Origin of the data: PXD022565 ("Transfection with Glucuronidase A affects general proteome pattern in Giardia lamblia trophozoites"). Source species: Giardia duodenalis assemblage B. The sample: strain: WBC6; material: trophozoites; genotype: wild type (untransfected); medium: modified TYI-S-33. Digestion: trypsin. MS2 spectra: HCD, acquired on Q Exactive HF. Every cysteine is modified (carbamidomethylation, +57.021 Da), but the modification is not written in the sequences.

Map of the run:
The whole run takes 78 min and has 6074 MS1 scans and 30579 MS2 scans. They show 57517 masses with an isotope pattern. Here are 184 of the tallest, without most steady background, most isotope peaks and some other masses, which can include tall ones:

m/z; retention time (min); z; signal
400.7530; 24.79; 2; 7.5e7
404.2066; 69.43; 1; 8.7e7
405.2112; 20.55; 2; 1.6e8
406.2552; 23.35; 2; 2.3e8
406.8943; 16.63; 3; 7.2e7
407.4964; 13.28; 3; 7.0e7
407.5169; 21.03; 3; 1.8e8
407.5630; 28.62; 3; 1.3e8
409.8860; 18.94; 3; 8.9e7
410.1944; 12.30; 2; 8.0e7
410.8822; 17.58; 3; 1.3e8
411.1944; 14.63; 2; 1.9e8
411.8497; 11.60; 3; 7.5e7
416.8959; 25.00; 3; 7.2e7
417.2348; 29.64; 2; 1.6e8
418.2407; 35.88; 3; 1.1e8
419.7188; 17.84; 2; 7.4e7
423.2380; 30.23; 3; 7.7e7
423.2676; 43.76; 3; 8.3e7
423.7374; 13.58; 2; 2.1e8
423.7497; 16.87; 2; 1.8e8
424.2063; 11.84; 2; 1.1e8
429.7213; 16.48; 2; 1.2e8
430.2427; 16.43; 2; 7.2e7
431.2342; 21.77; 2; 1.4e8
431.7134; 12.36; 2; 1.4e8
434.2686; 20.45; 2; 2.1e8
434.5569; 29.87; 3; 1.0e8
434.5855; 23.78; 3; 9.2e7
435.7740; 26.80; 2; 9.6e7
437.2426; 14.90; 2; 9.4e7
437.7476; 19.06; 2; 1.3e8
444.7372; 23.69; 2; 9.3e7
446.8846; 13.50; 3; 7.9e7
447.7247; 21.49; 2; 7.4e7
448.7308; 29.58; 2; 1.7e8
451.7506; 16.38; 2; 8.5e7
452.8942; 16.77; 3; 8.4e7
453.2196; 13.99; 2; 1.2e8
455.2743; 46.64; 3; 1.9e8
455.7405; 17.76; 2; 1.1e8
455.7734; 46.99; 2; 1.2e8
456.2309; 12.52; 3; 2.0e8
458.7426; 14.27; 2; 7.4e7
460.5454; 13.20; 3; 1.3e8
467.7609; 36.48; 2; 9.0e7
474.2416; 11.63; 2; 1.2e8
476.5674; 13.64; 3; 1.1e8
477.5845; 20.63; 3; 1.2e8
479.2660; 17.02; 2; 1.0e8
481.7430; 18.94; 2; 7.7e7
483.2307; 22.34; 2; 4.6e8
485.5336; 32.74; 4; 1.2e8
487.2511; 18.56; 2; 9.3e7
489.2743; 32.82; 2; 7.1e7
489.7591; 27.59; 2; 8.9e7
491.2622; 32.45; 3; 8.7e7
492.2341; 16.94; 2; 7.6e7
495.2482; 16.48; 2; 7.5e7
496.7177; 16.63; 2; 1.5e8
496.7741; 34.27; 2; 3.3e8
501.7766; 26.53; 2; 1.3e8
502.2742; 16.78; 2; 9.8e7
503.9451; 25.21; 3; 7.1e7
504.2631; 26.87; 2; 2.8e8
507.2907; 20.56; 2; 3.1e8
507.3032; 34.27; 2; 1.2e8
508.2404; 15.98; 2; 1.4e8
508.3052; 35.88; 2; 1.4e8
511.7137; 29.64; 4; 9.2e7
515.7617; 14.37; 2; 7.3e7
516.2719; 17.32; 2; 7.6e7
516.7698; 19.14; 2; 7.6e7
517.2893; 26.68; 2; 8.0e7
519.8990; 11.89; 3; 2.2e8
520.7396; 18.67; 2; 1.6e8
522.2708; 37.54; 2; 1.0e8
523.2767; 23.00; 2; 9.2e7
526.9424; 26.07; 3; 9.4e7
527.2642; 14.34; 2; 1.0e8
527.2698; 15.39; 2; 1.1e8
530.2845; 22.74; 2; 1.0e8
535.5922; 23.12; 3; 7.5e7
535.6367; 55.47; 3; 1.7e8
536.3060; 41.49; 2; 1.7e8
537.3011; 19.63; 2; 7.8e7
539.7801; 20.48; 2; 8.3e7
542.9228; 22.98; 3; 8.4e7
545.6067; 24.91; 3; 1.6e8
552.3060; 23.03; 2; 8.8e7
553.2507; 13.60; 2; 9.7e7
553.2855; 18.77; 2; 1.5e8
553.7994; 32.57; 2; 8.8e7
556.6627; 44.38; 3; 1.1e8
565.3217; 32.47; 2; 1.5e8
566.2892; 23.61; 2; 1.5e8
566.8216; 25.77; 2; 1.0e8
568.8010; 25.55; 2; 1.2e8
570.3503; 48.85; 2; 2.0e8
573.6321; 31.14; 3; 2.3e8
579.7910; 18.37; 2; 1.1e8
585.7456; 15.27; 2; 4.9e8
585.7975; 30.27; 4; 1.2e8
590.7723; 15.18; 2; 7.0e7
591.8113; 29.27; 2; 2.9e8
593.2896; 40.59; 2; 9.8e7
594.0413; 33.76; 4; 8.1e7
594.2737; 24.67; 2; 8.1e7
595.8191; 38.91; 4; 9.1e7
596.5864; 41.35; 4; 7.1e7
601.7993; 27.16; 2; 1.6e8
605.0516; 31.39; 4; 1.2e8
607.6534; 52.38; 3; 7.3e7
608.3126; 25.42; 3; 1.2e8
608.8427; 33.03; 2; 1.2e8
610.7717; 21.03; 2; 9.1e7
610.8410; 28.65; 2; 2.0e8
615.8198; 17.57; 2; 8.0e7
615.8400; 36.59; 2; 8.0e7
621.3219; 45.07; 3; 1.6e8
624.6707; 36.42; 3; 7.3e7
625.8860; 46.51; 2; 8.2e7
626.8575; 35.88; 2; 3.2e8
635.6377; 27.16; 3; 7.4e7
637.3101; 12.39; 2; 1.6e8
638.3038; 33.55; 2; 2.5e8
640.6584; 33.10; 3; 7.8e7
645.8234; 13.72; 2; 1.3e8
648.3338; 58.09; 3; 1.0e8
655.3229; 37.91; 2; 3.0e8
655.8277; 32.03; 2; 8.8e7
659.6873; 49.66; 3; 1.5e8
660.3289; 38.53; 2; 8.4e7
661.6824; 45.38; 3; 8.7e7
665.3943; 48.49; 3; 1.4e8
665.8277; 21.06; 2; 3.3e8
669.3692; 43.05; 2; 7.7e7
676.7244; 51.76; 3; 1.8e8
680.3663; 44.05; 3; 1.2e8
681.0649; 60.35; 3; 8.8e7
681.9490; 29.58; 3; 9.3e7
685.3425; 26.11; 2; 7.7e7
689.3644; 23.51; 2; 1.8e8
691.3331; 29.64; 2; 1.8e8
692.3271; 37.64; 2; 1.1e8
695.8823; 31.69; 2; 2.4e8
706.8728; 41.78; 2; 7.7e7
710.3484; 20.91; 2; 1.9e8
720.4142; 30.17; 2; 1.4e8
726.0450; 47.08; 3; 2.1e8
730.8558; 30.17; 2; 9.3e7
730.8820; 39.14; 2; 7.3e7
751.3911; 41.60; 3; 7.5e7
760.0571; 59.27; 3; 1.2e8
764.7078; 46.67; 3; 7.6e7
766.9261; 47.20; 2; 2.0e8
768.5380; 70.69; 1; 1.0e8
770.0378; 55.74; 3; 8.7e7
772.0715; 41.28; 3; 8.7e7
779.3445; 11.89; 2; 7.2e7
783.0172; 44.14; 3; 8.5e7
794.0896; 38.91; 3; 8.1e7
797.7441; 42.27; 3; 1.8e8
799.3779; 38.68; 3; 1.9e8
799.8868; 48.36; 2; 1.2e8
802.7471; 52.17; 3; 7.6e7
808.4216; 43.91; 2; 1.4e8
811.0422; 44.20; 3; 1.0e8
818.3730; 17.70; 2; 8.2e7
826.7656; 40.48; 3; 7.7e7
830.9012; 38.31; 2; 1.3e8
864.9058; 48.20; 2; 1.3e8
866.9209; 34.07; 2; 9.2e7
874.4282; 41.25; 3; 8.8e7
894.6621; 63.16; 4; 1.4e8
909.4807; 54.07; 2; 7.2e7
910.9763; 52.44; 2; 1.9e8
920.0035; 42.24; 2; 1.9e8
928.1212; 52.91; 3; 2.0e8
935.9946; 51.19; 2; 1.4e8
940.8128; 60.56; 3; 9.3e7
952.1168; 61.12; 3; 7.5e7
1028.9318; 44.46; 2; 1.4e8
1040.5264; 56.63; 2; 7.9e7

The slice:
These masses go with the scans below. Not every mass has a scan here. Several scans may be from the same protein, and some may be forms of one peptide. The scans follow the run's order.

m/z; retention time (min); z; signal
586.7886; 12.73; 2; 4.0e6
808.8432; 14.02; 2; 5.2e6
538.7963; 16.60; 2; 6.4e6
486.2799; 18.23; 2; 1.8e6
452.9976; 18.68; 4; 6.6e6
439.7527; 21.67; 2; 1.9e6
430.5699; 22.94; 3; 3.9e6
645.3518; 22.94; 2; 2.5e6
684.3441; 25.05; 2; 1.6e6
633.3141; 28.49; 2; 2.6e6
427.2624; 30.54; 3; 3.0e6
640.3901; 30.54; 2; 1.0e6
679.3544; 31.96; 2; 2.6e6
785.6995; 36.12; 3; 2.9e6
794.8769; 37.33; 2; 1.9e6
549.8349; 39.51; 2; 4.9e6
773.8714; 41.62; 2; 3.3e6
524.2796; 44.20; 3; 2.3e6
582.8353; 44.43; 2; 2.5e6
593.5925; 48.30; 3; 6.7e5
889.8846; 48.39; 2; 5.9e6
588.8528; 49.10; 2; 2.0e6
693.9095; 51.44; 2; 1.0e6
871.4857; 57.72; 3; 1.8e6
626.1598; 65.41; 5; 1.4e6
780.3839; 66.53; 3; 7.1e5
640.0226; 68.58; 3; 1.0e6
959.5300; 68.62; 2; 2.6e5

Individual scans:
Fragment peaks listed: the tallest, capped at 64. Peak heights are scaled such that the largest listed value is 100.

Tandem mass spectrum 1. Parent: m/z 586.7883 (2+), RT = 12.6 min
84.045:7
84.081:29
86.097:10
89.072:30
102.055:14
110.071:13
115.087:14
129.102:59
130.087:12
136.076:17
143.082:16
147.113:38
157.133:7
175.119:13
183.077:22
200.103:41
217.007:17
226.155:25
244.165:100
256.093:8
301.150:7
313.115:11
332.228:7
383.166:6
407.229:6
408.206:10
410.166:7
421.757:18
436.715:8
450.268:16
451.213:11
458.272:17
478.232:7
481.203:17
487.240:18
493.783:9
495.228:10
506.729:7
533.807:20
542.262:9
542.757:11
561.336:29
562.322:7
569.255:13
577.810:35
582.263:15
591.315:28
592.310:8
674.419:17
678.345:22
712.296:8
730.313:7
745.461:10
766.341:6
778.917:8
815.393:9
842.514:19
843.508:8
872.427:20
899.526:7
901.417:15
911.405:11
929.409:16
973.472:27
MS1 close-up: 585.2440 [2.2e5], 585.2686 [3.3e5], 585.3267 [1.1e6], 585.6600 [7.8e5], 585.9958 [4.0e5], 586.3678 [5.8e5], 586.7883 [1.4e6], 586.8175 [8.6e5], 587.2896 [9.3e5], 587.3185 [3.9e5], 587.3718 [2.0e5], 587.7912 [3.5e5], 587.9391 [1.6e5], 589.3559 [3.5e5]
Hits: {"AQTGHSPSYPK": 0.99}
Peak assignments:
- 84.045: imm Q-NH3
- 84.081: imm K-NH3
- 110.071: imm H
- 129.102: y1-H2O
- 130.087: y1-NH3
- 136.076: imm Y
- 147.113: y1
- 183.077: b2-NH3
- 200.103: b2
- 226.155: y2-H2O
- 244.165: y2
- 301.150: b3
- 383.166: internal TGHS
- 407.229: y3
- 408.206: y7^2
- 436.715: y8^2
- 478.232: y9-H2O^2
- 487.240: y9^2
- 495.228: b5
- 542.262: y10-H2O^2
- 542.757: y10-NH3^2
- 582.263: b6
- 591.315: y5
- 678.345: y6
- 766.341: b8
- 872.427: y8
- 901.417: a9
- 911.405: b9-H2O
- 929.409: b9
- 973.472: y9

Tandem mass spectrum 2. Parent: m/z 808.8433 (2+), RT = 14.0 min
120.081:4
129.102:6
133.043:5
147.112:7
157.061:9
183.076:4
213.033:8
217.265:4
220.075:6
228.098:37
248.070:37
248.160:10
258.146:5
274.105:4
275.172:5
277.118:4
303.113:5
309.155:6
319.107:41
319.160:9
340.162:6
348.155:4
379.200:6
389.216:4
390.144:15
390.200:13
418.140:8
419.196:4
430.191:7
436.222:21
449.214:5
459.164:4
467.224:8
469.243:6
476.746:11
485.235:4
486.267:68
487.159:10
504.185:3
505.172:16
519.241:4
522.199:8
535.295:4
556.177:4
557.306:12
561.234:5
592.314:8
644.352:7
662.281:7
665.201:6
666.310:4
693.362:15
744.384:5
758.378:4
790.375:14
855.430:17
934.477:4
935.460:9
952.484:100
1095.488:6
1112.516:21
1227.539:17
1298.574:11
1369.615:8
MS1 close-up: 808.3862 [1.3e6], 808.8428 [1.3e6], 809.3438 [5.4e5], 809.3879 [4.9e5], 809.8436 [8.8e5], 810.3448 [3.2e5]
Hits: {"SCAADCPPNSAPNQK": 0.99}
Peak assignments:
- 129.102: y1-H2O
- 133.043: imm C(cam)
- 147.112: y1
- 220.075: a2
- 248.070: b2
- 258.146: y2-NH3
- 275.172: y2
- 303.113: internal CAA
- 309.155: internal PPN
- 319.107: b3
- 340.162: internal PNQ
- 389.216: y3
- 390.144: b4
- 418.140: internal CAAD
- 467.224: internal PPNSA
- 469.243: y4-NH3
- 476.746: y9^2
- 486.267: y4
- 487.159: b5-H2O
- 505.172: b5
- 557.306: y5
- 665.201: b6
- 758.378: y7
- 855.430: y8
- 934.477: y9-H2O
- 935.460: y9-NH3
- 952.484: y9
- 1095.488: y10-NH3
- 1112.516: y10
- 1227.539: y11
- 1298.574: y12
- 1369.615: y13

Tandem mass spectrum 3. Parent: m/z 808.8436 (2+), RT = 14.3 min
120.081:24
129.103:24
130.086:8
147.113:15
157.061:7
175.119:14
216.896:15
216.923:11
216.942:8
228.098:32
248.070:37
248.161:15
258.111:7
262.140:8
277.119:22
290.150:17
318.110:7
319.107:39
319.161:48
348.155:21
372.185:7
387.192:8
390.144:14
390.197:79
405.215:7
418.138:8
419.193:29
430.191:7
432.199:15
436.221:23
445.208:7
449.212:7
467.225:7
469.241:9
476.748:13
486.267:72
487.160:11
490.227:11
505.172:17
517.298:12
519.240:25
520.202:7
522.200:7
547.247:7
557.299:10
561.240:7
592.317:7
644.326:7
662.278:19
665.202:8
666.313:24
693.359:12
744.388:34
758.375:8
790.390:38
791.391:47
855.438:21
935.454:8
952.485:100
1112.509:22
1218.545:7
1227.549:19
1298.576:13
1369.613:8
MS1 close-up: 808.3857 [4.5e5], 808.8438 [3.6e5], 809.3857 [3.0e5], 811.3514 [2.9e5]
The same precursor as scan 2 and at about the same time. Shared peaks include scan 2's y7, y8, y9, y9^2, y10, y11, y12 and y13.
Hits: {"SCAADCPPNSAPNQK": 0.99}
Peak assignments:
- 129.103: y1-H2O
- 130.086: y1-NH3
- 147.113: y1
- 248.070: b2
- 319.107: b3
- 372.185: y3-NH3
- 390.144: b4
- 418.138: internal CAAD
- 467.225: internal PPNSA
- 469.241: y4-NH3
- 476.748: y9^2
- 486.267: y4
- 487.160: b5-H2O
- 505.172: b5
- 557.299: y5
- 644.326: y6
- 665.202: b6
- 758.375: y7
- 855.438: y8
- 935.454: y9-NH3
- 952.485: y9
- 1112.509: y10
- 1227.549: y11
- 1298.576: y12
- 1369.613: y13

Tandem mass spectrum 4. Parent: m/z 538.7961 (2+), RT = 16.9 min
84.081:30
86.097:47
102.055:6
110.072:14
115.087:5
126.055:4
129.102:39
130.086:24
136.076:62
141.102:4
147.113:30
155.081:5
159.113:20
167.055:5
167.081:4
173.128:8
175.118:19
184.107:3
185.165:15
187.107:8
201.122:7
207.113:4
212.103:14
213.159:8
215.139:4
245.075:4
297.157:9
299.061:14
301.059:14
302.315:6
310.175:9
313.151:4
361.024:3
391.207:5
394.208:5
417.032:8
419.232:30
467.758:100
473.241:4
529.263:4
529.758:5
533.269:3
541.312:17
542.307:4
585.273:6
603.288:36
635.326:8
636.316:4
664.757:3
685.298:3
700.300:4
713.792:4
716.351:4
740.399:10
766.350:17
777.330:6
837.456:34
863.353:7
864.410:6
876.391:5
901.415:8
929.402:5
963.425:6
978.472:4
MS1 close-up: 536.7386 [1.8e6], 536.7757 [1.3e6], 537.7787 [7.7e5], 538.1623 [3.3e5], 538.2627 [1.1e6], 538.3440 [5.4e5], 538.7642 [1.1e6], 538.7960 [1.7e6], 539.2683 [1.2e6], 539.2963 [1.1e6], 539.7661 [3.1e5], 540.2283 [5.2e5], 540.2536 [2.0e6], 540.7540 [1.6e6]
Hits: {"AAPPGAAPTAPR": 0.99}
Peak assignments:
- 115.087: a2
- 175.118: y1
- 297.157: internal PGAA
- 394.208: b5
- 419.232: y9^2
- 467.758: y10^2
- 541.312: y5
- 740.399: y8
- 837.456: y9

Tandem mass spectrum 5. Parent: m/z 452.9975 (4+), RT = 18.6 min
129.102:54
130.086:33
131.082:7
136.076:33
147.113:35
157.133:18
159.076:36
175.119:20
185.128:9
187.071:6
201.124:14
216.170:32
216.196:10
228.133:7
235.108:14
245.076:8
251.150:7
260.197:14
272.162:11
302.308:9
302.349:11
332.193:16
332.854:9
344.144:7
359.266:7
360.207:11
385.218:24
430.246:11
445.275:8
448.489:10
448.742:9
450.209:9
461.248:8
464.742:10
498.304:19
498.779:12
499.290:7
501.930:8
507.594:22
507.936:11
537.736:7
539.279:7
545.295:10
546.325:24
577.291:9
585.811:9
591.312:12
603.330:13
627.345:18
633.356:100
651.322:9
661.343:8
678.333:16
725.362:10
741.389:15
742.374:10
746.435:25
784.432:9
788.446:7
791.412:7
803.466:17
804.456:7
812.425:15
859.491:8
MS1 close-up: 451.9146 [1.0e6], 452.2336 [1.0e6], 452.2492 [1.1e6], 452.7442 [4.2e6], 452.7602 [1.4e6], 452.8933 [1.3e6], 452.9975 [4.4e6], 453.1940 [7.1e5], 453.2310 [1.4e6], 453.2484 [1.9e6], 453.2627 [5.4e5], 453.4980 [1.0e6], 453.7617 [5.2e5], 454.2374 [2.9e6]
Hits: {"IRDLENAHAGKDEVIK with an M+1 precursor": 0.99}
Peak assignments:
- 129.102: y1-H2O
- 130.086: y1-NH3
- 147.113: y1
- 260.197: y2
- 332.854: y9^3
- 344.144: internal DEV
- 359.266: y3
- 385.218: b3
- 430.246: y8^2
- 448.489: precursor-NH3^4
- 448.742: precursor-NH3^4+i
- 498.304: b4
- 498.779: y9^2
- 539.279: b10^2
- 591.312: y11^2
- 603.330: y5
- 627.345: b5
- 725.362: b13^2
- 741.389: b6
- 784.432: a7
- 788.446: y7
- 812.425: b7
- 859.491: y8

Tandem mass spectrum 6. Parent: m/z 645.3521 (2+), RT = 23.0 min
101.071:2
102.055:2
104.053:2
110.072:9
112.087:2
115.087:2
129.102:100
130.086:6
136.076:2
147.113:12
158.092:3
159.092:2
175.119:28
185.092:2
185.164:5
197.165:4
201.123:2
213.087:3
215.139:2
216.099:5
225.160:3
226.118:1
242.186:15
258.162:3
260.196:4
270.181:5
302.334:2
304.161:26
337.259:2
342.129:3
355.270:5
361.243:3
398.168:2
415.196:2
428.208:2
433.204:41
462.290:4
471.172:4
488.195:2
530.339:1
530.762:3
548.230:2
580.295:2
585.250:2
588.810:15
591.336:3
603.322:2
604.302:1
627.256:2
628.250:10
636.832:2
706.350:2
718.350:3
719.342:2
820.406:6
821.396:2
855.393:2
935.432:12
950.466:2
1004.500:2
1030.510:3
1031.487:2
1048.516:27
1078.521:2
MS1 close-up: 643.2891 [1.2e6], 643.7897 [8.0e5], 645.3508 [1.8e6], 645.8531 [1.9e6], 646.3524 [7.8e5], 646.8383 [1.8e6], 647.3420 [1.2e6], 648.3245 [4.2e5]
Hits: {"LKLDNDETTLK": 0.99}
Peak assignments:
- 102.055: imm E
- 129.102: y1-H2O
- 130.086: y1-NH3
- 147.113: y1
- 225.160: b2-NH3
- 242.186: b2
- 260.196: y2
- 337.259: b3-H2O
- 355.270: b3
- 361.243: y3
- 462.290: y4
- 580.295: y10-NH3^2
- 588.810: y10^2
- 591.336: y5
- 636.832: precursor-NH3^2
- 820.406: y7
- 935.432: y8
- 1030.510: b9
- 1031.487: y9-NH3
- 1048.516: y9

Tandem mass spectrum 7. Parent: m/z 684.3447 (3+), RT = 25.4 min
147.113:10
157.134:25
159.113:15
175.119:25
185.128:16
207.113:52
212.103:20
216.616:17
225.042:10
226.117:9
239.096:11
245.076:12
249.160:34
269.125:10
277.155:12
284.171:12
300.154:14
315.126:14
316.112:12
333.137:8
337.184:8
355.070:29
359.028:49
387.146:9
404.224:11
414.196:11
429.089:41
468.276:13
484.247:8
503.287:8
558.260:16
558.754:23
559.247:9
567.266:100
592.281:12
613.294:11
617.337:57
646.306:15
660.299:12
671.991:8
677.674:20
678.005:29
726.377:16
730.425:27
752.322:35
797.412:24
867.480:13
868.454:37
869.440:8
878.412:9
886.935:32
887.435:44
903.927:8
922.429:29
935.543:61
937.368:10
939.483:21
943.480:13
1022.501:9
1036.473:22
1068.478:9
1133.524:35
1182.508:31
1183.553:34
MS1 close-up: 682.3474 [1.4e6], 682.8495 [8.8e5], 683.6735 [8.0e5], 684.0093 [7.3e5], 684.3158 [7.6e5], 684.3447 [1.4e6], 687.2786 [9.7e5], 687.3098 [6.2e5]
Hits: {"YLASRPNGYCHINVSAAR with an M+2 precursor": 0.99}
Peak assignments:
- 175.119: y1
- 249.160: a2
- 269.125: internal PNG
- 277.155: b2
- 404.224: y4
- 503.287: y5
- 617.337: y6
- 660.299: b11^2
- 677.674: precursor-H2O^3
- 678.005: precursor-NH3^3
- 730.425: y7
- 867.480: y8
- 878.412: y16-NH3^2
- 886.935: y16^2
- 887.435: y16^2+i
- 943.480: y17^2
- 1022.501: b9

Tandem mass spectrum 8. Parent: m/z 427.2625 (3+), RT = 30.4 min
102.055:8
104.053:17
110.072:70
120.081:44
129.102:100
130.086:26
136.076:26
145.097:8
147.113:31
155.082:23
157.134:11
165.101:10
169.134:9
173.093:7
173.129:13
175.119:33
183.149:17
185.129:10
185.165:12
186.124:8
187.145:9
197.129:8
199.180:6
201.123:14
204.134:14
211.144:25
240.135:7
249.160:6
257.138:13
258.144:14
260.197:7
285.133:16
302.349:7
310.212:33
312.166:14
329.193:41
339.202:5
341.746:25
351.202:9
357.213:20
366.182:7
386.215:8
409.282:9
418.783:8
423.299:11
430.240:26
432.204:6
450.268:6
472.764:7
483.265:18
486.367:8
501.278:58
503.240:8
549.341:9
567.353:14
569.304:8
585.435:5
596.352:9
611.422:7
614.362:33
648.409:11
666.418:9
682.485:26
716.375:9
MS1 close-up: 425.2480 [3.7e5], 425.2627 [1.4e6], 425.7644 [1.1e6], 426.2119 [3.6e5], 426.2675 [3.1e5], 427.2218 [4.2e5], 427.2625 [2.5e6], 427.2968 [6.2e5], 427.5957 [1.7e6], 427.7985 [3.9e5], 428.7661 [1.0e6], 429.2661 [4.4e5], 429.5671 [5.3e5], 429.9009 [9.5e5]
Hits: {"EKPLVVLATPGR": 0.99}
Protein: Superfamily II DNA and RNA helicase/ p54/ ATP-dependent (QR46_4008, A0A132NPM7)
Peak assignments:
- 102.055: a1
- 165.101: y3^2
- 175.119: y1
- 240.135: b2-H2O
- 258.144: b2
- 310.212: internal PLV
- 312.166: y3-NH3
- 329.193: y3
- 409.282: internal PLVV
- 430.240: y4
- 450.268: b4-H2O
- 483.265: y5-H2O
- 501.278: y5
- 549.341: b5-H2O
- 567.353: b5
- 596.352: y6-H2O
- 614.362: y6
- 648.409: b6-H2O
- 666.418: b6

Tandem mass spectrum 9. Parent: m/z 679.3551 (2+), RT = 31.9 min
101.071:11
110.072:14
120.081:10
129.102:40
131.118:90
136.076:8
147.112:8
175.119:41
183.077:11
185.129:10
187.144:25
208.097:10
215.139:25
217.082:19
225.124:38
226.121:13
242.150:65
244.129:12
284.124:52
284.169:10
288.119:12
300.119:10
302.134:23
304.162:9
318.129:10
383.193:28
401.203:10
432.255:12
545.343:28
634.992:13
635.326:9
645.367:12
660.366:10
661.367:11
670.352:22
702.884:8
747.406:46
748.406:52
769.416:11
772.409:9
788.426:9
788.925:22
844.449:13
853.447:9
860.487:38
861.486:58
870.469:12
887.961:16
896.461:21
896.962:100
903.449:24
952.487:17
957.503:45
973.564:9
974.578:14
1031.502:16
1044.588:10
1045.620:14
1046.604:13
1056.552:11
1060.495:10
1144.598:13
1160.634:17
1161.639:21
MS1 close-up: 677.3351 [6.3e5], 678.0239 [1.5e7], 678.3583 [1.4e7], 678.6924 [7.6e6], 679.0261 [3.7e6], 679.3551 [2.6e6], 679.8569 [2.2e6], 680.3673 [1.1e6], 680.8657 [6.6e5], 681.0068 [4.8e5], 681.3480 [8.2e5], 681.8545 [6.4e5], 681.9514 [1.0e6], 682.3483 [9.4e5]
Hits: {"[Acetyl]-SATVSTVSADLHK": 0.90}
Protein: Alpha-4 giardin (QR46_1876, A0A132NVK5)
Peak assignments:
- 110.072: imm H
- 129.102: y1-H2O
- 147.112: y1
- 183.077: b2-H2O
- 284.124: b3-H2O
- 284.169: y2
- 302.134: b3
- 383.193: b4-H2O
- 401.203: b4
- 670.352: y6
- 769.416: y7
- 853.447: y8-NH3
- 870.469: y8
- 957.503: y9
- 1056.552: y10
Probable co-eluting peptide: LQSETADKDAIISDLKER (3+, m/z 678.02): y1 175.119, b2 242.150, y2 304.162, y3 432.255, y4 545.343, y5 660.366, y7 860.487, y8 973.564

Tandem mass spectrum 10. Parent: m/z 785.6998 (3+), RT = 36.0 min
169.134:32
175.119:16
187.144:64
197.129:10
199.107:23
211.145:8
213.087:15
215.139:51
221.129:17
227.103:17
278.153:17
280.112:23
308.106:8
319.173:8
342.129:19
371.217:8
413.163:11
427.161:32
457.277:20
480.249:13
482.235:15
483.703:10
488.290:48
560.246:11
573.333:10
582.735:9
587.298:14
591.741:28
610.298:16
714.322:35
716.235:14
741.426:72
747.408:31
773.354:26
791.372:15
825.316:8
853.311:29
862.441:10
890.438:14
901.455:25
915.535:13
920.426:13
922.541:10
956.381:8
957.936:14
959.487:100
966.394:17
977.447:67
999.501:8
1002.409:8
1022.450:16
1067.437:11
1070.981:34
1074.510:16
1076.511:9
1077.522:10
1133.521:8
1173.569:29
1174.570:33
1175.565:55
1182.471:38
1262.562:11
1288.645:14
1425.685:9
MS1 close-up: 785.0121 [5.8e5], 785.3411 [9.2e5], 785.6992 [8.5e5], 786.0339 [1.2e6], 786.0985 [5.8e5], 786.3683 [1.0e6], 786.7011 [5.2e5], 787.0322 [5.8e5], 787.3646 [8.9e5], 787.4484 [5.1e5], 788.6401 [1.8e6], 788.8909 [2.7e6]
Hits: {"ITPEDENMHITDPDGTTPLMK": 0.99}
Peak assignments:
- 187.144: a2
- 197.129: b2-H2O
- 215.139: b2
- 278.153: y2
- 342.129: internal PED
- 480.249: y9^2
- 488.290: y4
- 714.322: y19^3
- 747.408: y7
- 862.441: y8
- 957.936: y17^2
- 959.487: y9
- 1022.450: y18^2
- 1067.437: b9
- 1070.981: y19^2
- 1074.510: y10
- 1175.565: y11
- 1288.645: y12
- 1425.685: y13

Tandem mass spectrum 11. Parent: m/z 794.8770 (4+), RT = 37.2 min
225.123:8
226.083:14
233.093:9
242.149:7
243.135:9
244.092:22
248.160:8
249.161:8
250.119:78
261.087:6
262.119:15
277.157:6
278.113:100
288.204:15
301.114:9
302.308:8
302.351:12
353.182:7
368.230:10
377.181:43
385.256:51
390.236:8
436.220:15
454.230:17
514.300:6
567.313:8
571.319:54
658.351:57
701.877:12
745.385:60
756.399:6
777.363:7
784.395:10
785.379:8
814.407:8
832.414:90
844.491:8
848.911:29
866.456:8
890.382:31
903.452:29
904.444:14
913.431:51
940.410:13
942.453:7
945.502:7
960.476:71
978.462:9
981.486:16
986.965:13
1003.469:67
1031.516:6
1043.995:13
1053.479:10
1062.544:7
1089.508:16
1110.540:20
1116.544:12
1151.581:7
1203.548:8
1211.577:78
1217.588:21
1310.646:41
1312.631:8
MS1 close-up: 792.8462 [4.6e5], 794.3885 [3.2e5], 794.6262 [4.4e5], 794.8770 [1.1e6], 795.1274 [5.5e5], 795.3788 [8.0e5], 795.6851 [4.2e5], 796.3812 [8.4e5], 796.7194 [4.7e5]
Hits: {"YNIKEEGLRDVSYEEFNEGASSSGEPIR with an M+1 precursor": 0.99}
Peak assignments:
- 226.083: internal NE-H2O
- 244.092: internal NE
- 250.119: a2
- 261.087: b2-NH3
- 262.119: internal FN
- 277.157: y5-H2O^2
- 278.113: b2
- 288.204: y2
- 301.114: internal NEG
- 368.230: y3-NH3
- 385.256: y3
- 514.300: y4
- 571.319: y5
- 658.351: y6
- 745.385: y7
- 784.395: b13^2
- 814.407: y8-H2O
- 832.414: y8
- 848.911: b14^2
- 903.452: y9
- 913.431: b15^2
- 942.453: y10-H2O
- 960.476: y10
- 978.462: b16-NH3^2
- 986.965: b16^2
- 1043.995: b17^2
- 1089.508: y11
- 1203.548: y12

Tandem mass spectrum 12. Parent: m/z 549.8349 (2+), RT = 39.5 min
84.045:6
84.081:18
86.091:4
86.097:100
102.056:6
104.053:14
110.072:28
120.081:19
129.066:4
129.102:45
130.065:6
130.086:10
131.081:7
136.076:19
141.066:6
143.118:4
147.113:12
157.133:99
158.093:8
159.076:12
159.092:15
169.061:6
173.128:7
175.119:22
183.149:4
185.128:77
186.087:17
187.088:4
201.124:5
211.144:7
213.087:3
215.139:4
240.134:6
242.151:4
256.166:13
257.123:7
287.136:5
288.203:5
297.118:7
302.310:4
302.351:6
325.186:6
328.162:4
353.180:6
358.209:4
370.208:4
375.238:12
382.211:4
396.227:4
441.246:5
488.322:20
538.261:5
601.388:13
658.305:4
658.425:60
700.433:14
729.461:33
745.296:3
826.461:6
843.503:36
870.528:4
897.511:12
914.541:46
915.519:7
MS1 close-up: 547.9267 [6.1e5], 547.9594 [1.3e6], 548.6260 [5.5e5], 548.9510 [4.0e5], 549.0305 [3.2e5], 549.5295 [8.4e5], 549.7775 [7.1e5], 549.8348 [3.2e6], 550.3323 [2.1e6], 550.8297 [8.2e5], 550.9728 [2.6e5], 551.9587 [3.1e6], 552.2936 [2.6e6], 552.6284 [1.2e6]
Hits: {"ALANAGLLSLR": 0.99}
Peak assignments:
- 86.097: imm L/I
- 129.066: internal AG
- 157.133: a2
- 158.093: y1-NH3
- 173.128: internal LS-CO
- 175.119: y1
- 185.128: b2
- 186.087: internal AN
- 187.088: internal AN+i
- 201.124: internal LS
- 242.151: internal AGL
- 256.166: b3
- 257.123: internal ANA
- 288.203: y2
- 353.180: b4-NH3
- 358.209: y3-NH3
- 370.208: b4
- 375.238: y3
- 441.246: b5
- 488.322: y4
- 658.425: y6
- 729.461: y7
- 843.503: y8
- 897.511: y9-NH3
- 914.541: y9

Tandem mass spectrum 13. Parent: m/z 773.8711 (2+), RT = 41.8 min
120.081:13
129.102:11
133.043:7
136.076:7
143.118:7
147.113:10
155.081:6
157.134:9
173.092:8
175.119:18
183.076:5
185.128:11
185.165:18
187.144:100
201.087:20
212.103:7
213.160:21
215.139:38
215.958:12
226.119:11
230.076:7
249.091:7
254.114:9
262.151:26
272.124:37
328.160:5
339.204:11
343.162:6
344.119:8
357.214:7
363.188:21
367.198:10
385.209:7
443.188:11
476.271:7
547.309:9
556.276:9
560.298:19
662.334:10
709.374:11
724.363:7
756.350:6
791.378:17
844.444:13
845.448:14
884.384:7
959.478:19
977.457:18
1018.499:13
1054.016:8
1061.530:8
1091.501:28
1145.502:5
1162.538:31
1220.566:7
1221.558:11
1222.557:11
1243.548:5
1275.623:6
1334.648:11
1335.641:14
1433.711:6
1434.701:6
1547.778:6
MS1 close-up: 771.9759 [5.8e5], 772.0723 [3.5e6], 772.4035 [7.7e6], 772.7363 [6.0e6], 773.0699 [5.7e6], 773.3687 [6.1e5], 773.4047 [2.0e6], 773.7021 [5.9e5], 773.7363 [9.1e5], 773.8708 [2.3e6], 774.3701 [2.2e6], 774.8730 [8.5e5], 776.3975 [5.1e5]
Hits: {"EAALANWEDAISEK": 0.99}
Peak assignments:
- 129.102: y1-H2O
- 147.113: y1
- 173.092: a2
- 183.076: b2-H2O
- 201.087: b2
- 254.114: b3-H2O
- 272.124: b3
- 357.214: a4
- 363.188: y3
- 367.198: b4-H2O
- 385.209: b4
- 476.271: y4
- 547.309: y5
- 662.334: y6
- 791.378: y7
- 977.457: y8
- 1091.501: y9
- 1145.502: y10-NH3
- 1162.538: y10
- 1275.623: y11

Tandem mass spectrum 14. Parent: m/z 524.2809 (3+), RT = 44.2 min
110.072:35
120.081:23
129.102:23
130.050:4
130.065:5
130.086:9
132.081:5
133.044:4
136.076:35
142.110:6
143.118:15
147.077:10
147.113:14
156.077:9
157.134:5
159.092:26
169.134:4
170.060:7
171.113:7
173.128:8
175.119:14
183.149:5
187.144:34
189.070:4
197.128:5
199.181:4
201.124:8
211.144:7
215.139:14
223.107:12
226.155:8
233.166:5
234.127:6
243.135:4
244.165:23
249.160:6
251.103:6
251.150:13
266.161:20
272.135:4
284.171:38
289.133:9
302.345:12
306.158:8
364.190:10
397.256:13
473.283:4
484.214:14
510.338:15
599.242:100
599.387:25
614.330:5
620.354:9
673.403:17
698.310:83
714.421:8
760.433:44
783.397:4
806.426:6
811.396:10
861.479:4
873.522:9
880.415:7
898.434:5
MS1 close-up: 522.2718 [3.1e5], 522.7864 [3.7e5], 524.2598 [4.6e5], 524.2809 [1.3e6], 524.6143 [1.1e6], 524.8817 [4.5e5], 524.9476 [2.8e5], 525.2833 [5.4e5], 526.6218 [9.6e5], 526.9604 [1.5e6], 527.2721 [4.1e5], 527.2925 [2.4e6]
Hits: {"DRPDDVLSYLIHK": 0.99}
Peak assignments:
- 110.072: imm H
- 129.102: y1-H2O
- 130.086: y1-NH3
- 136.076: imm Y
- 147.113: y1
- 173.128: internal LS-CO
- 201.124: internal LS
- 223.107: internal SY-CO
- 251.103: internal SY
- 251.150: internal IH
- 266.161: y2-H2O
- 272.135: b2
- 284.171: y2
- 397.256: y3
- 484.214: b4
- 510.338: y4
- 599.242: b5
- 673.403: y5
- 698.310: b6
- 760.433: y6
- 783.397: a7
- 811.396: b7
- 873.522: y7
- 880.415: b8-H2O
- 898.434: b8

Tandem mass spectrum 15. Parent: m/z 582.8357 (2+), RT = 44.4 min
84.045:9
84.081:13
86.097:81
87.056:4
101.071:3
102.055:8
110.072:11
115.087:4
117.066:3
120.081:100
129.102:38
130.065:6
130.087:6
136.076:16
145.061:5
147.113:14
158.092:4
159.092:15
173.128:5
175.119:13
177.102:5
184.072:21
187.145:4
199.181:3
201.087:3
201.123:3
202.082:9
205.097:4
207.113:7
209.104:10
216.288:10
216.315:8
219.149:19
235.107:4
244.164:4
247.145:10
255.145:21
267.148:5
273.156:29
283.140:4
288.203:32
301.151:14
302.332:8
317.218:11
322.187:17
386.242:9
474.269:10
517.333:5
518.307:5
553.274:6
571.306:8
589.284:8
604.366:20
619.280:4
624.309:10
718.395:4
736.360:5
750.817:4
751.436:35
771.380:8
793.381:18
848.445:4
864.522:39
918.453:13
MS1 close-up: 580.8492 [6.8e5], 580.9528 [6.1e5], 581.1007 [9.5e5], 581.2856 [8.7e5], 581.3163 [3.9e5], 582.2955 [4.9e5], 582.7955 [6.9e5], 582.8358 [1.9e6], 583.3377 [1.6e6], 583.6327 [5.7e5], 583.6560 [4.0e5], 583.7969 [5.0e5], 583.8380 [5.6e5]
Hits: {"GSGVLFSSLGLK": 0.99}
Protein: Superfamily II DNA and RNA helicase/ p54/ ATP-dependent (QR46_4008, A0A132NPM7)
Peak assignments:
- 84.081: imm K-NH3
- 86.097: imm L/I
- 117.066: a2
- 120.081: imm F
- 129.102: y1-H2O
- 130.087: y1-NH3
- 145.061: b2
- 147.113: y1
- 173.128: internal SL-CO
- 184.072: b3-H2O
- 201.123: internal SL
- 202.082: b3
- 207.113: internal FS-CO
- 235.107: internal FS
- 273.156: a4
- 283.140: b4-H2O
- 301.151: b4
- 317.218: y3
- 517.333: y5
- 604.366: y6
- 751.436: y7
- 848.445: b9
- 864.522: y8

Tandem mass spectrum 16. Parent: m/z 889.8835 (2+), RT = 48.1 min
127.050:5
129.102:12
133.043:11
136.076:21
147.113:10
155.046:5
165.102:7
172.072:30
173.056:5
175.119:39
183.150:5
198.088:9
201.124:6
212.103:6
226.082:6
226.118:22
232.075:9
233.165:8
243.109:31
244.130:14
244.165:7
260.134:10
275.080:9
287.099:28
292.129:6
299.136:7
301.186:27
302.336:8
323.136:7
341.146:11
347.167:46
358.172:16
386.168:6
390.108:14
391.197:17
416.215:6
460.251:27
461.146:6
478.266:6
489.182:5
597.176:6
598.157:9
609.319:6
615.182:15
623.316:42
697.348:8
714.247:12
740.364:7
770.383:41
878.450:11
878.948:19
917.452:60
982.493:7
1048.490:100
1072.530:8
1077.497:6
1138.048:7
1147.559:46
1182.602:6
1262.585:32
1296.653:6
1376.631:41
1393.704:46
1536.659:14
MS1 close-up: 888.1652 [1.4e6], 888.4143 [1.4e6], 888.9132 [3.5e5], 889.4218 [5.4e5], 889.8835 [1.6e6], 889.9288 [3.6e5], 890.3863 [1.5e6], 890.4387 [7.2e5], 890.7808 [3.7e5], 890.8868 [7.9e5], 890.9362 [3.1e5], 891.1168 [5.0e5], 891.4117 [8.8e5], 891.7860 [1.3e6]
Hits: {"GNACNDVMFFYIGDR": 0.99}
Peak assignments:
- 133.043: imm C(cam)
- 136.076: imm Y
- 155.046: b2-NH3
- 172.072: b2
- 173.056: internal GD
- 175.119: y1
- 226.082: b3-NH3
- 232.075: internal AC
- 243.109: b3
- 275.080: internal CN
- 347.167: y3
- 390.108: internal CND
- 460.251: y4
- 461.146: internal ACND
- 615.182: b6-NH3
- 623.316: y5
- 714.247: b7-NH3
- 770.383: y6
- 917.452: y7
- 1048.490: y8
- 1147.559: y9
- 1262.585: y10
- 1376.631: y11
- 1536.659: y12

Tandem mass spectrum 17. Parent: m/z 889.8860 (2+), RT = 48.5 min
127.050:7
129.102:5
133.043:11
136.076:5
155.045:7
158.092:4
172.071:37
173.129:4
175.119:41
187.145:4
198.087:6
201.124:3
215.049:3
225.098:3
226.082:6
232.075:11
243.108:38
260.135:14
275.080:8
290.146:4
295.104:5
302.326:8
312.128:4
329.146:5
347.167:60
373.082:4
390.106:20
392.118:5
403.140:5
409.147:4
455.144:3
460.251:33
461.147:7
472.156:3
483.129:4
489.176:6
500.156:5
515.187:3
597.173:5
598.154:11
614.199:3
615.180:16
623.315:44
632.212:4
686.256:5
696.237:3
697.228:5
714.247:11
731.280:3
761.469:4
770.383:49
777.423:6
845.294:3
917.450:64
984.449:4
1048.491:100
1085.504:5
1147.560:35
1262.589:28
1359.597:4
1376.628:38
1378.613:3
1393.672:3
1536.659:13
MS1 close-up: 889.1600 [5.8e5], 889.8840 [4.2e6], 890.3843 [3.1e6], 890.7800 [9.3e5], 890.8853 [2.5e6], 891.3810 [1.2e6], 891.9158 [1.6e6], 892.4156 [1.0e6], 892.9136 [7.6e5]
Same precursor as scan 16 and at about the same time. The peaks in common include that scan's y5, y6, y7, y8, y9, y10, y11 and y12.
Hits: {"GNACNDVMFFYIGDR": 0.99}
Peak assignments:
- 133.043: imm C(cam)
- 136.076: imm Y
- 155.045: b2-NH3
- 158.092: y1-NH3
- 172.071: b2
- 175.119: y1
- 225.098: b3-H2O
- 226.082: b3-NH3
- 232.075: internal AC
- 243.108: b3
- 275.080: internal CN
- 290.146: y2
- 329.146: internal NDV
- 347.167: y3
- 390.106: internal CND
- 403.140: b4
- 460.251: y4
- 461.147: internal ACND
- 489.176: internal CNDV
- 500.156: b5-NH3
- 614.199: b6-H2O
- 615.180: b6-NH3
- 623.315: y5
- 632.212: b6
- 714.247: b7-NH3
- 731.280: b7
- 770.383: y6
- 845.294: b8-NH3
- 917.450: y7
- 1048.491: y8
- 1147.560: y9
- 1262.589: y10
- 1359.597: y11-NH3
- 1376.628: y11
- 1536.659: y12

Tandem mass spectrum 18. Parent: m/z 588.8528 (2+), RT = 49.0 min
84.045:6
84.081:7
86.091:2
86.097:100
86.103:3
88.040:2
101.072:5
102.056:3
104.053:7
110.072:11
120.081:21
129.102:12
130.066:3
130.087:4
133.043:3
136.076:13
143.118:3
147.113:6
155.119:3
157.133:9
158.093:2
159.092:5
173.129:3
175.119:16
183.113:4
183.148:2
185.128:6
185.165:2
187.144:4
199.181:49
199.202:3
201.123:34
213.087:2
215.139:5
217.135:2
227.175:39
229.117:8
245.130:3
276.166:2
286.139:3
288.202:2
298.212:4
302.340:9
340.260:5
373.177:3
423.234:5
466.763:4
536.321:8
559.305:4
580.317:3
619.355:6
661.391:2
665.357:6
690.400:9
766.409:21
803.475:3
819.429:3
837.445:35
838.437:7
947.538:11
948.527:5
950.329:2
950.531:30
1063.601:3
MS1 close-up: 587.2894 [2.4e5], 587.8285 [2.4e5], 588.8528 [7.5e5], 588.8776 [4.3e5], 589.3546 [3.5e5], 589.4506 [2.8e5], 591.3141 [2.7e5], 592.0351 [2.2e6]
Hits: {"LLIATELFTR": 0.99}
Protein: Superfamily II DNA and RNA helicase/ p54/ ATP-dependent (QR46_4008, A0A132NPM7)
Peak assignments:
- 84.045: imm E-H2O
- 86.097: imm L/I
- 102.056: imm E
- 120.081: imm F
- 157.133: internal IA-CO
- 158.093: y1-NH3
- 175.119: y1
- 185.128: internal IA
- 199.181: a2
- 227.175: b2
- 276.166: y2
- 298.212: internal LIA
- 340.260: b3
- 423.234: y3
- 466.763: y8-H2O^2
- 536.321: y4
- 665.357: y5
- 766.409: y6
- 819.429: y7-H2O
- 837.445: y7
- 950.531: y8

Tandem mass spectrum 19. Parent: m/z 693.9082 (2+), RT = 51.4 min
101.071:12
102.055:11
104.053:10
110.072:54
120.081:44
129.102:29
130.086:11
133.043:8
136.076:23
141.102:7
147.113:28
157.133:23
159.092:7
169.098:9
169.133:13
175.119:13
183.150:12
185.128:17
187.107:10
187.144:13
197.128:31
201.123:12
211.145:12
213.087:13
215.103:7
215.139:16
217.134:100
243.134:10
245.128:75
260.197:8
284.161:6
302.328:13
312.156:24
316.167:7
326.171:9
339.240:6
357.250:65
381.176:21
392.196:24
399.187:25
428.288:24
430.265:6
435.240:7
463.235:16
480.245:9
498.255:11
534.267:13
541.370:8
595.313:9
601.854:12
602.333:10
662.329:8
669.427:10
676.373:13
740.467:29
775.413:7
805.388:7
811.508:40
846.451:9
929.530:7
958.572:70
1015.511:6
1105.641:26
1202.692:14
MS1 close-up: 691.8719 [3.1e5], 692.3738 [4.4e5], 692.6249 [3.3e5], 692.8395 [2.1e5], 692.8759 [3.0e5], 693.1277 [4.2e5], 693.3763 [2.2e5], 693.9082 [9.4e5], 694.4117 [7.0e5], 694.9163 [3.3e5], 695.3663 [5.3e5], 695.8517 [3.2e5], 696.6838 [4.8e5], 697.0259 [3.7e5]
Hits: {"IAPFFAAQLAPLK": 0.99}
Peak assignments:
- 101.071: imm Q
- 120.081: imm F
- 129.102: y1-H2O
- 130.086: y1-NH3
- 147.113: y1
- 157.133: a2
- 185.128: b2
- 260.197: y2
- 316.167: internal APF
- 339.240: y3-H2O
- 357.250: y3
- 392.196: internal PFF
- 428.288: y4
- 463.235: internal APFF
- 541.370: y5
- 601.854: y11^2
- 662.329: internal PFFAAQ
- 669.427: y6
- 740.467: y7
- 811.508: y8
- 846.451: b8
- 958.572: y9
- 1105.641: y10
- 1202.692: y11

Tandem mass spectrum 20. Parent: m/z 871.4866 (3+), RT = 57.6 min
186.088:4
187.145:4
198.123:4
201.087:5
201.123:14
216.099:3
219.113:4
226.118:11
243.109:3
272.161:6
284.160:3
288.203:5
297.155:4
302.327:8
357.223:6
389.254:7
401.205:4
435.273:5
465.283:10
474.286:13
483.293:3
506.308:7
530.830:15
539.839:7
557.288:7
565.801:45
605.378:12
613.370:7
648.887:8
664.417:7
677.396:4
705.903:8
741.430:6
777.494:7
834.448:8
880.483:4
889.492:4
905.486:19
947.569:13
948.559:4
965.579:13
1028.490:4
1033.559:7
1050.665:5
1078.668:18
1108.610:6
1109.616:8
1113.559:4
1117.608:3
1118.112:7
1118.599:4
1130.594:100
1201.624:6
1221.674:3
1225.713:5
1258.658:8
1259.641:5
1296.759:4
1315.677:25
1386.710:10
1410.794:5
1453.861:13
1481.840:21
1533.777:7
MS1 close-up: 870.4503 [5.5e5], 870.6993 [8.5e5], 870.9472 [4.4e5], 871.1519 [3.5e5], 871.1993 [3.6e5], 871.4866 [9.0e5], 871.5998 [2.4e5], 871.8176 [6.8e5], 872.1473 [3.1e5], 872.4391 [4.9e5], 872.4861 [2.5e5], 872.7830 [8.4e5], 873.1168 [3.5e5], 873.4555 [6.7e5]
Hits: {"SIRPPILSTIFAGGAPQANDVAFLR with an M+1 precursor": 0.99}
Peak assignments:
- 186.088: internal AN
- 198.123: internal PQ-CO
- 201.123: b2
- 219.113: internal FA
- 226.118: internal PQ
- 288.203: y2
- 297.155: internal APQ
- 357.223: b3
- 389.254: b7^2
- 435.273: y3
- 474.286: b9-H2O^2
- 483.293: b9^2
- 506.308: y4
- 530.830: b10-H2O^2
- 539.839: b10^2
- 557.288: y10-NH3^2
- 565.801: y10^2
- 605.378: y5
- 613.370: b11^2
- 648.887: b12^2
- 664.417: b6
- 677.396: b13^2
- 705.903: b14^2
- 741.430: b15^2
- 777.494: b7
- 834.448: y7
- 880.483: b18-H2O^2
- 889.492: b18^2
- 905.486: y8
- 947.569: b9-H2O
- 948.559: b9-NH3
- 965.579: b9
- 1033.559: y9
- 1050.665: a10
- 1078.668: b10
- 1113.559: y10-NH3
- 1130.594: y10
- 1201.624: y11
- 1225.713: b11
- 1258.658: y12
- 1296.759: b12
- 1315.677: y13
- 1386.710: y14
- 1410.794: b14
- 1453.861: a15
- 1481.840: b15
- 1533.777: y15

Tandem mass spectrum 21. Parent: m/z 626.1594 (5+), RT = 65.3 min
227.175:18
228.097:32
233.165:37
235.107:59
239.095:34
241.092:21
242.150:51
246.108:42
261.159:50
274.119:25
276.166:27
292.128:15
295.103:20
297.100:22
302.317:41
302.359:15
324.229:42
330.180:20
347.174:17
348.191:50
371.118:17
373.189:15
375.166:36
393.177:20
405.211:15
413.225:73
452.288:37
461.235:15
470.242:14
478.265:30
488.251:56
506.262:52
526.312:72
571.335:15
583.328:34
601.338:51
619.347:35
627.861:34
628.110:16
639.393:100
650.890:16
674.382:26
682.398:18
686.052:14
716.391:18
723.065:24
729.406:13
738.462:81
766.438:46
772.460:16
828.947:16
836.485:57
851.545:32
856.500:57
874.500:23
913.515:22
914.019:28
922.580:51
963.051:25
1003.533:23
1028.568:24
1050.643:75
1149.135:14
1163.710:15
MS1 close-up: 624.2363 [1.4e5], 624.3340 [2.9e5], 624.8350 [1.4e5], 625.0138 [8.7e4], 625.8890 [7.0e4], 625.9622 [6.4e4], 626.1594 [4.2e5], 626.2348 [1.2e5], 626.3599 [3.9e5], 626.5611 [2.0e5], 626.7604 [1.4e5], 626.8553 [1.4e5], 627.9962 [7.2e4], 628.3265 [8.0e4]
Hits: {"TGSFLIPILQMVNPAKDHIQALVLLHTR with an M+1 precursor": 0.98}
Protein: Superfamily II DNA and RNA helicase/ p54/ ATP-dependent (QR46_4008, A0A132NPM7)
Peak assignments:
- 227.175: internal LI
- 228.097: b3-H2O
- 233.165: internal FL-CO
- 235.107: internal SF
- 242.150: internal LQ
- 246.108: b3
- 261.159: internal FL
- 274.119: internal GSF-H2O
- 276.166: y2
- 292.128: internal GSF
- 324.229: internal LIP
- 330.180: internal SFL-H2O
- 348.191: internal SFL
- 373.189: internal LQM
- 375.166: b4-H2O
- 393.177: b4
- 405.211: internal GSFL
- 413.225: y3
- 452.288: internal PILQ
- 478.265: a5
- 488.251: b5-H2O
- 506.262: b5
- 526.312: y4
- 571.335: y15^3
- 583.328: internal PILQM
- 601.338: b6-H2O
- 619.347: b6
- 639.393: y5
- 650.890: y11^2
- 682.398: internal PILQMV
- 686.052: y18^3
- 716.391: b7
- 738.462: y6
- 766.438: y20^3
- 772.460: y13^2
- 836.485: y22^3
- 851.545: y7
- 856.500: y15^2
- 922.580: y8
- 963.051: y17^2
- 1028.568: y18^2
- 1050.643: y9
- 1149.135: y20^2
- 1163.710: y10

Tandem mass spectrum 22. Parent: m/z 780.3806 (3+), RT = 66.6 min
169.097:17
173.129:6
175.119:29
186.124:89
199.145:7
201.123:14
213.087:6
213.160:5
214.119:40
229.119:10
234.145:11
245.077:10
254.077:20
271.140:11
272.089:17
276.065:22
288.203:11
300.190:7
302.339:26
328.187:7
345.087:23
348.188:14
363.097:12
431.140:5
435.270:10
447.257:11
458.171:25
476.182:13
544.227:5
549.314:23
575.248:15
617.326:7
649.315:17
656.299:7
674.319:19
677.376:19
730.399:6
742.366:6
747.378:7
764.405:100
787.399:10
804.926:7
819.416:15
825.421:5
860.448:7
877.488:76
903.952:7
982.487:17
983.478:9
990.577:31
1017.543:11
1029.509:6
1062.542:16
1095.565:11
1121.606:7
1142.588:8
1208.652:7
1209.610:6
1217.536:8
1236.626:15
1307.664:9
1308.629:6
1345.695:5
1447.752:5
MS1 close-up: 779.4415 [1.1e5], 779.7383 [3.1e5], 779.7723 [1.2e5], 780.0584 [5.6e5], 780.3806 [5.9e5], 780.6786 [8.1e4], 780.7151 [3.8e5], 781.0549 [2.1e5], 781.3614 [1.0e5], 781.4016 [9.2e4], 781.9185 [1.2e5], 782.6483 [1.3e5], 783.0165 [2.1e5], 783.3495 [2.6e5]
Hits: {"DCSIVVLDEADMLLSQNFIR with an M+1 precursor": 0.90}
Protein: Superfamily II DNA and RNA helicase/ p54/ ATP-dependent (QR46_4008, A0A132NPM7)
Peak assignments:
- 173.129: internal SI-CO
- 175.119: y1
- 199.145: internal VV
- 201.123: internal SI
- 213.160: internal IV
- 229.119: internal LD
- 245.077: internal DE
- 276.065: b2
- 288.203: y2
- 300.190: internal SIV
- 328.187: internal VLD
- 345.087: b3-H2O
- 363.097: b3
- 431.140: internal DEAD
- 435.270: y3
- 458.171: b4-H2O
- 476.182: b4
- 549.314: y4
- 575.248: b5
- 656.299: b6-H2O
- 674.319: b6
- 677.376: y5
- 747.378: y6-NH3
- 764.405: y6
- 787.399: b7
- 877.488: y7
- 990.577: y8
- 1121.606: y9
- 1217.536: b11
- 1236.626: y10
- 1307.664: y11

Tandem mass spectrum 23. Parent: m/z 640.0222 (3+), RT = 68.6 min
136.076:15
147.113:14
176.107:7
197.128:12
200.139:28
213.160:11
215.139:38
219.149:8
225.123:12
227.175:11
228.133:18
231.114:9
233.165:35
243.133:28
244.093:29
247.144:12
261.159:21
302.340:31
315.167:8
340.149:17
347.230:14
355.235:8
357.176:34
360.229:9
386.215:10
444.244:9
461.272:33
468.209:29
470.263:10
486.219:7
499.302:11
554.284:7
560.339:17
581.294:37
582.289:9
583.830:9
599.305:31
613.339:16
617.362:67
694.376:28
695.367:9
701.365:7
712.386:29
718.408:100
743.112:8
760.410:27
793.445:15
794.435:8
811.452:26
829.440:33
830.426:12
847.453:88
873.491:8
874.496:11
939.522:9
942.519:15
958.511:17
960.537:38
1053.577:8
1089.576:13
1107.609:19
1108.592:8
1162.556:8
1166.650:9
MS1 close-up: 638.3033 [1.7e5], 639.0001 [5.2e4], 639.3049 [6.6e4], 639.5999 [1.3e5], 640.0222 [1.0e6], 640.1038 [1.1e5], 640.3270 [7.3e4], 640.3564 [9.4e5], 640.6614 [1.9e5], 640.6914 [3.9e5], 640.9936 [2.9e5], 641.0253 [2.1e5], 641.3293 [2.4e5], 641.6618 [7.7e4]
Hits: {"ELDQLLVFLETGVNSLK": 0.99}
Protein: t-SNARE coiled-coil homology domain-containing protein (QR46_0050, A0A132P0S1)
Peak assignments:
- 147.113: y1
- 213.160: internal LV
- 215.139: a2
- 219.149: internal VF-CO
- 225.123: b2-H2O
- 227.175: internal LL
- 233.165: internal FL-CO
- 243.133: b2
- 244.093: internal DQ
- 247.144: internal VF
- 261.159: internal FL
- 315.167: internal NSL
- 340.149: b3-H2O
- 347.230: y3
- 355.235: internal QLL
- 357.176: internal LDQ
- 360.229: internal LVF
- 444.244: y4-NH3
- 461.272: y4
- 468.209: b4-H2O
- 470.263: internal LDQL
- 486.219: b4
- 560.339: y5
- 581.294: b5-H2O
- 599.305: b5
- 617.362: y6
- 694.376: b6-H2O
- 695.367: b6-NH3
- 712.386: b6
- 718.408: y7
- 793.445: b7-H2O
- 794.435: b7-NH3
- 811.452: b7
- 829.440: y8-H2O
- 830.426: y8-NH3
- 847.453: y8
- 942.519: y9-H2O
- 958.511: b8
- 960.537: y9
- 1107.609: y10

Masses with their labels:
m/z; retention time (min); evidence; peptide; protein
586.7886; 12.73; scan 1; AQTGHSPSYPK; -
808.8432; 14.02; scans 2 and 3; SCAADCPPNSAPNQK; -
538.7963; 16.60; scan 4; AAPPGAAPTAPR; -
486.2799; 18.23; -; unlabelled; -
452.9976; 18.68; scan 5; IRDLENAHAGKDEVIK with an M+1 precursor; -
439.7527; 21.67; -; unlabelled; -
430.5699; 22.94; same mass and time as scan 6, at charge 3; LKLDNDETTLK; -
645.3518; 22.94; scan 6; LKLDNDETTLK; -
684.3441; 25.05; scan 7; YLASRPNGYCHINVSAAR with an M+2 precursor; -
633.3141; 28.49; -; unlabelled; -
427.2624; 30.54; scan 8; EKPLVVLATPGR; Superfamily II DNA and RNA helicase/ p54/ ATP-dependent (A0A132NPM7)
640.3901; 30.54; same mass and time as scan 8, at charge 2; EKPLVVLATPGR; Superfamily II DNA and RNA helicase/ p54/ ATP-dependent (A0A132NPM7)
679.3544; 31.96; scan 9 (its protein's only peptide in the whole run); [Acetyl]-SATVSTVSADLHK; Alpha-4 giardin (A0A132NVK5) (rests on one peptide)
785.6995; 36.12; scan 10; ITPEDENMHITDPDGTTPLMK; -
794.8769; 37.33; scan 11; YNIKEEGLRDVSYEEFNEGASSSGEPIR with an M+1 precursor; -
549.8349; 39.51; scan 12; ALANAGLLSLR; -
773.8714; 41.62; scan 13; EAALANWEDAISEK; -
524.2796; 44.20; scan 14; DRPDDVLSYLIHK; -
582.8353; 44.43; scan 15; GSGVLFSSLGLK; Superfamily II DNA and RNA helicase/ p54/ ATP-dependent (A0A132NPM7)
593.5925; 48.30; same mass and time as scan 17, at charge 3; GNACNDVMFFYIGDR; -
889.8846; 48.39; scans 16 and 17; GNACNDVMFFYIGDR; -
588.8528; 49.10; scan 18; LLIATELFTR; Superfamily II DNA and RNA helicase/ p54/ ATP-dependent (A0A132NPM7)
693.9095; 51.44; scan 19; IAPFFAAQLAPLK; -
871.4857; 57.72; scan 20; SIRPPILSTIFAGGAPQANDVAFLR with an M+1 precursor; -
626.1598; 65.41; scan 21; TGSFLIPILQMVNPAKDHIQALVLLHTR with an M+1 precursor; Superfamily II DNA and RNA helicase/ p54/ ATP-dependent (A0A132NPM7)
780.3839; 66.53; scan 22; DCSIVVLDEADMLLSQNFIR with an M+1 precursor; Superfamily II DNA and RNA helicase/ p54/ ATP-dependent (A0A132NPM7)
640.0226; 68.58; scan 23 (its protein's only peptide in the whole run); ELDQLLVFLETGVNSLK; t-SNARE coiled-coil homology domain-containing protein (A0A132P0S1) (rests on one peptide)
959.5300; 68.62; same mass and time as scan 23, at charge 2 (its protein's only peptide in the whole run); ELDQLLVFLETGVNSLK; t-SNARE coiled-coil homology domain-containing protein (A0A132P0S1) (rests on one peptide)

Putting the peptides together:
- Scans 8, 15, 18, 21 and 22: 5 peptides of Superfamily II DNA and RNA helicase/ p54/ ATP-dependent (QR46_4008, A0A132NPM7). These scans cover residues 18-29, 72-99, 141-152, 166-185 and 318-327 of its 430 residues.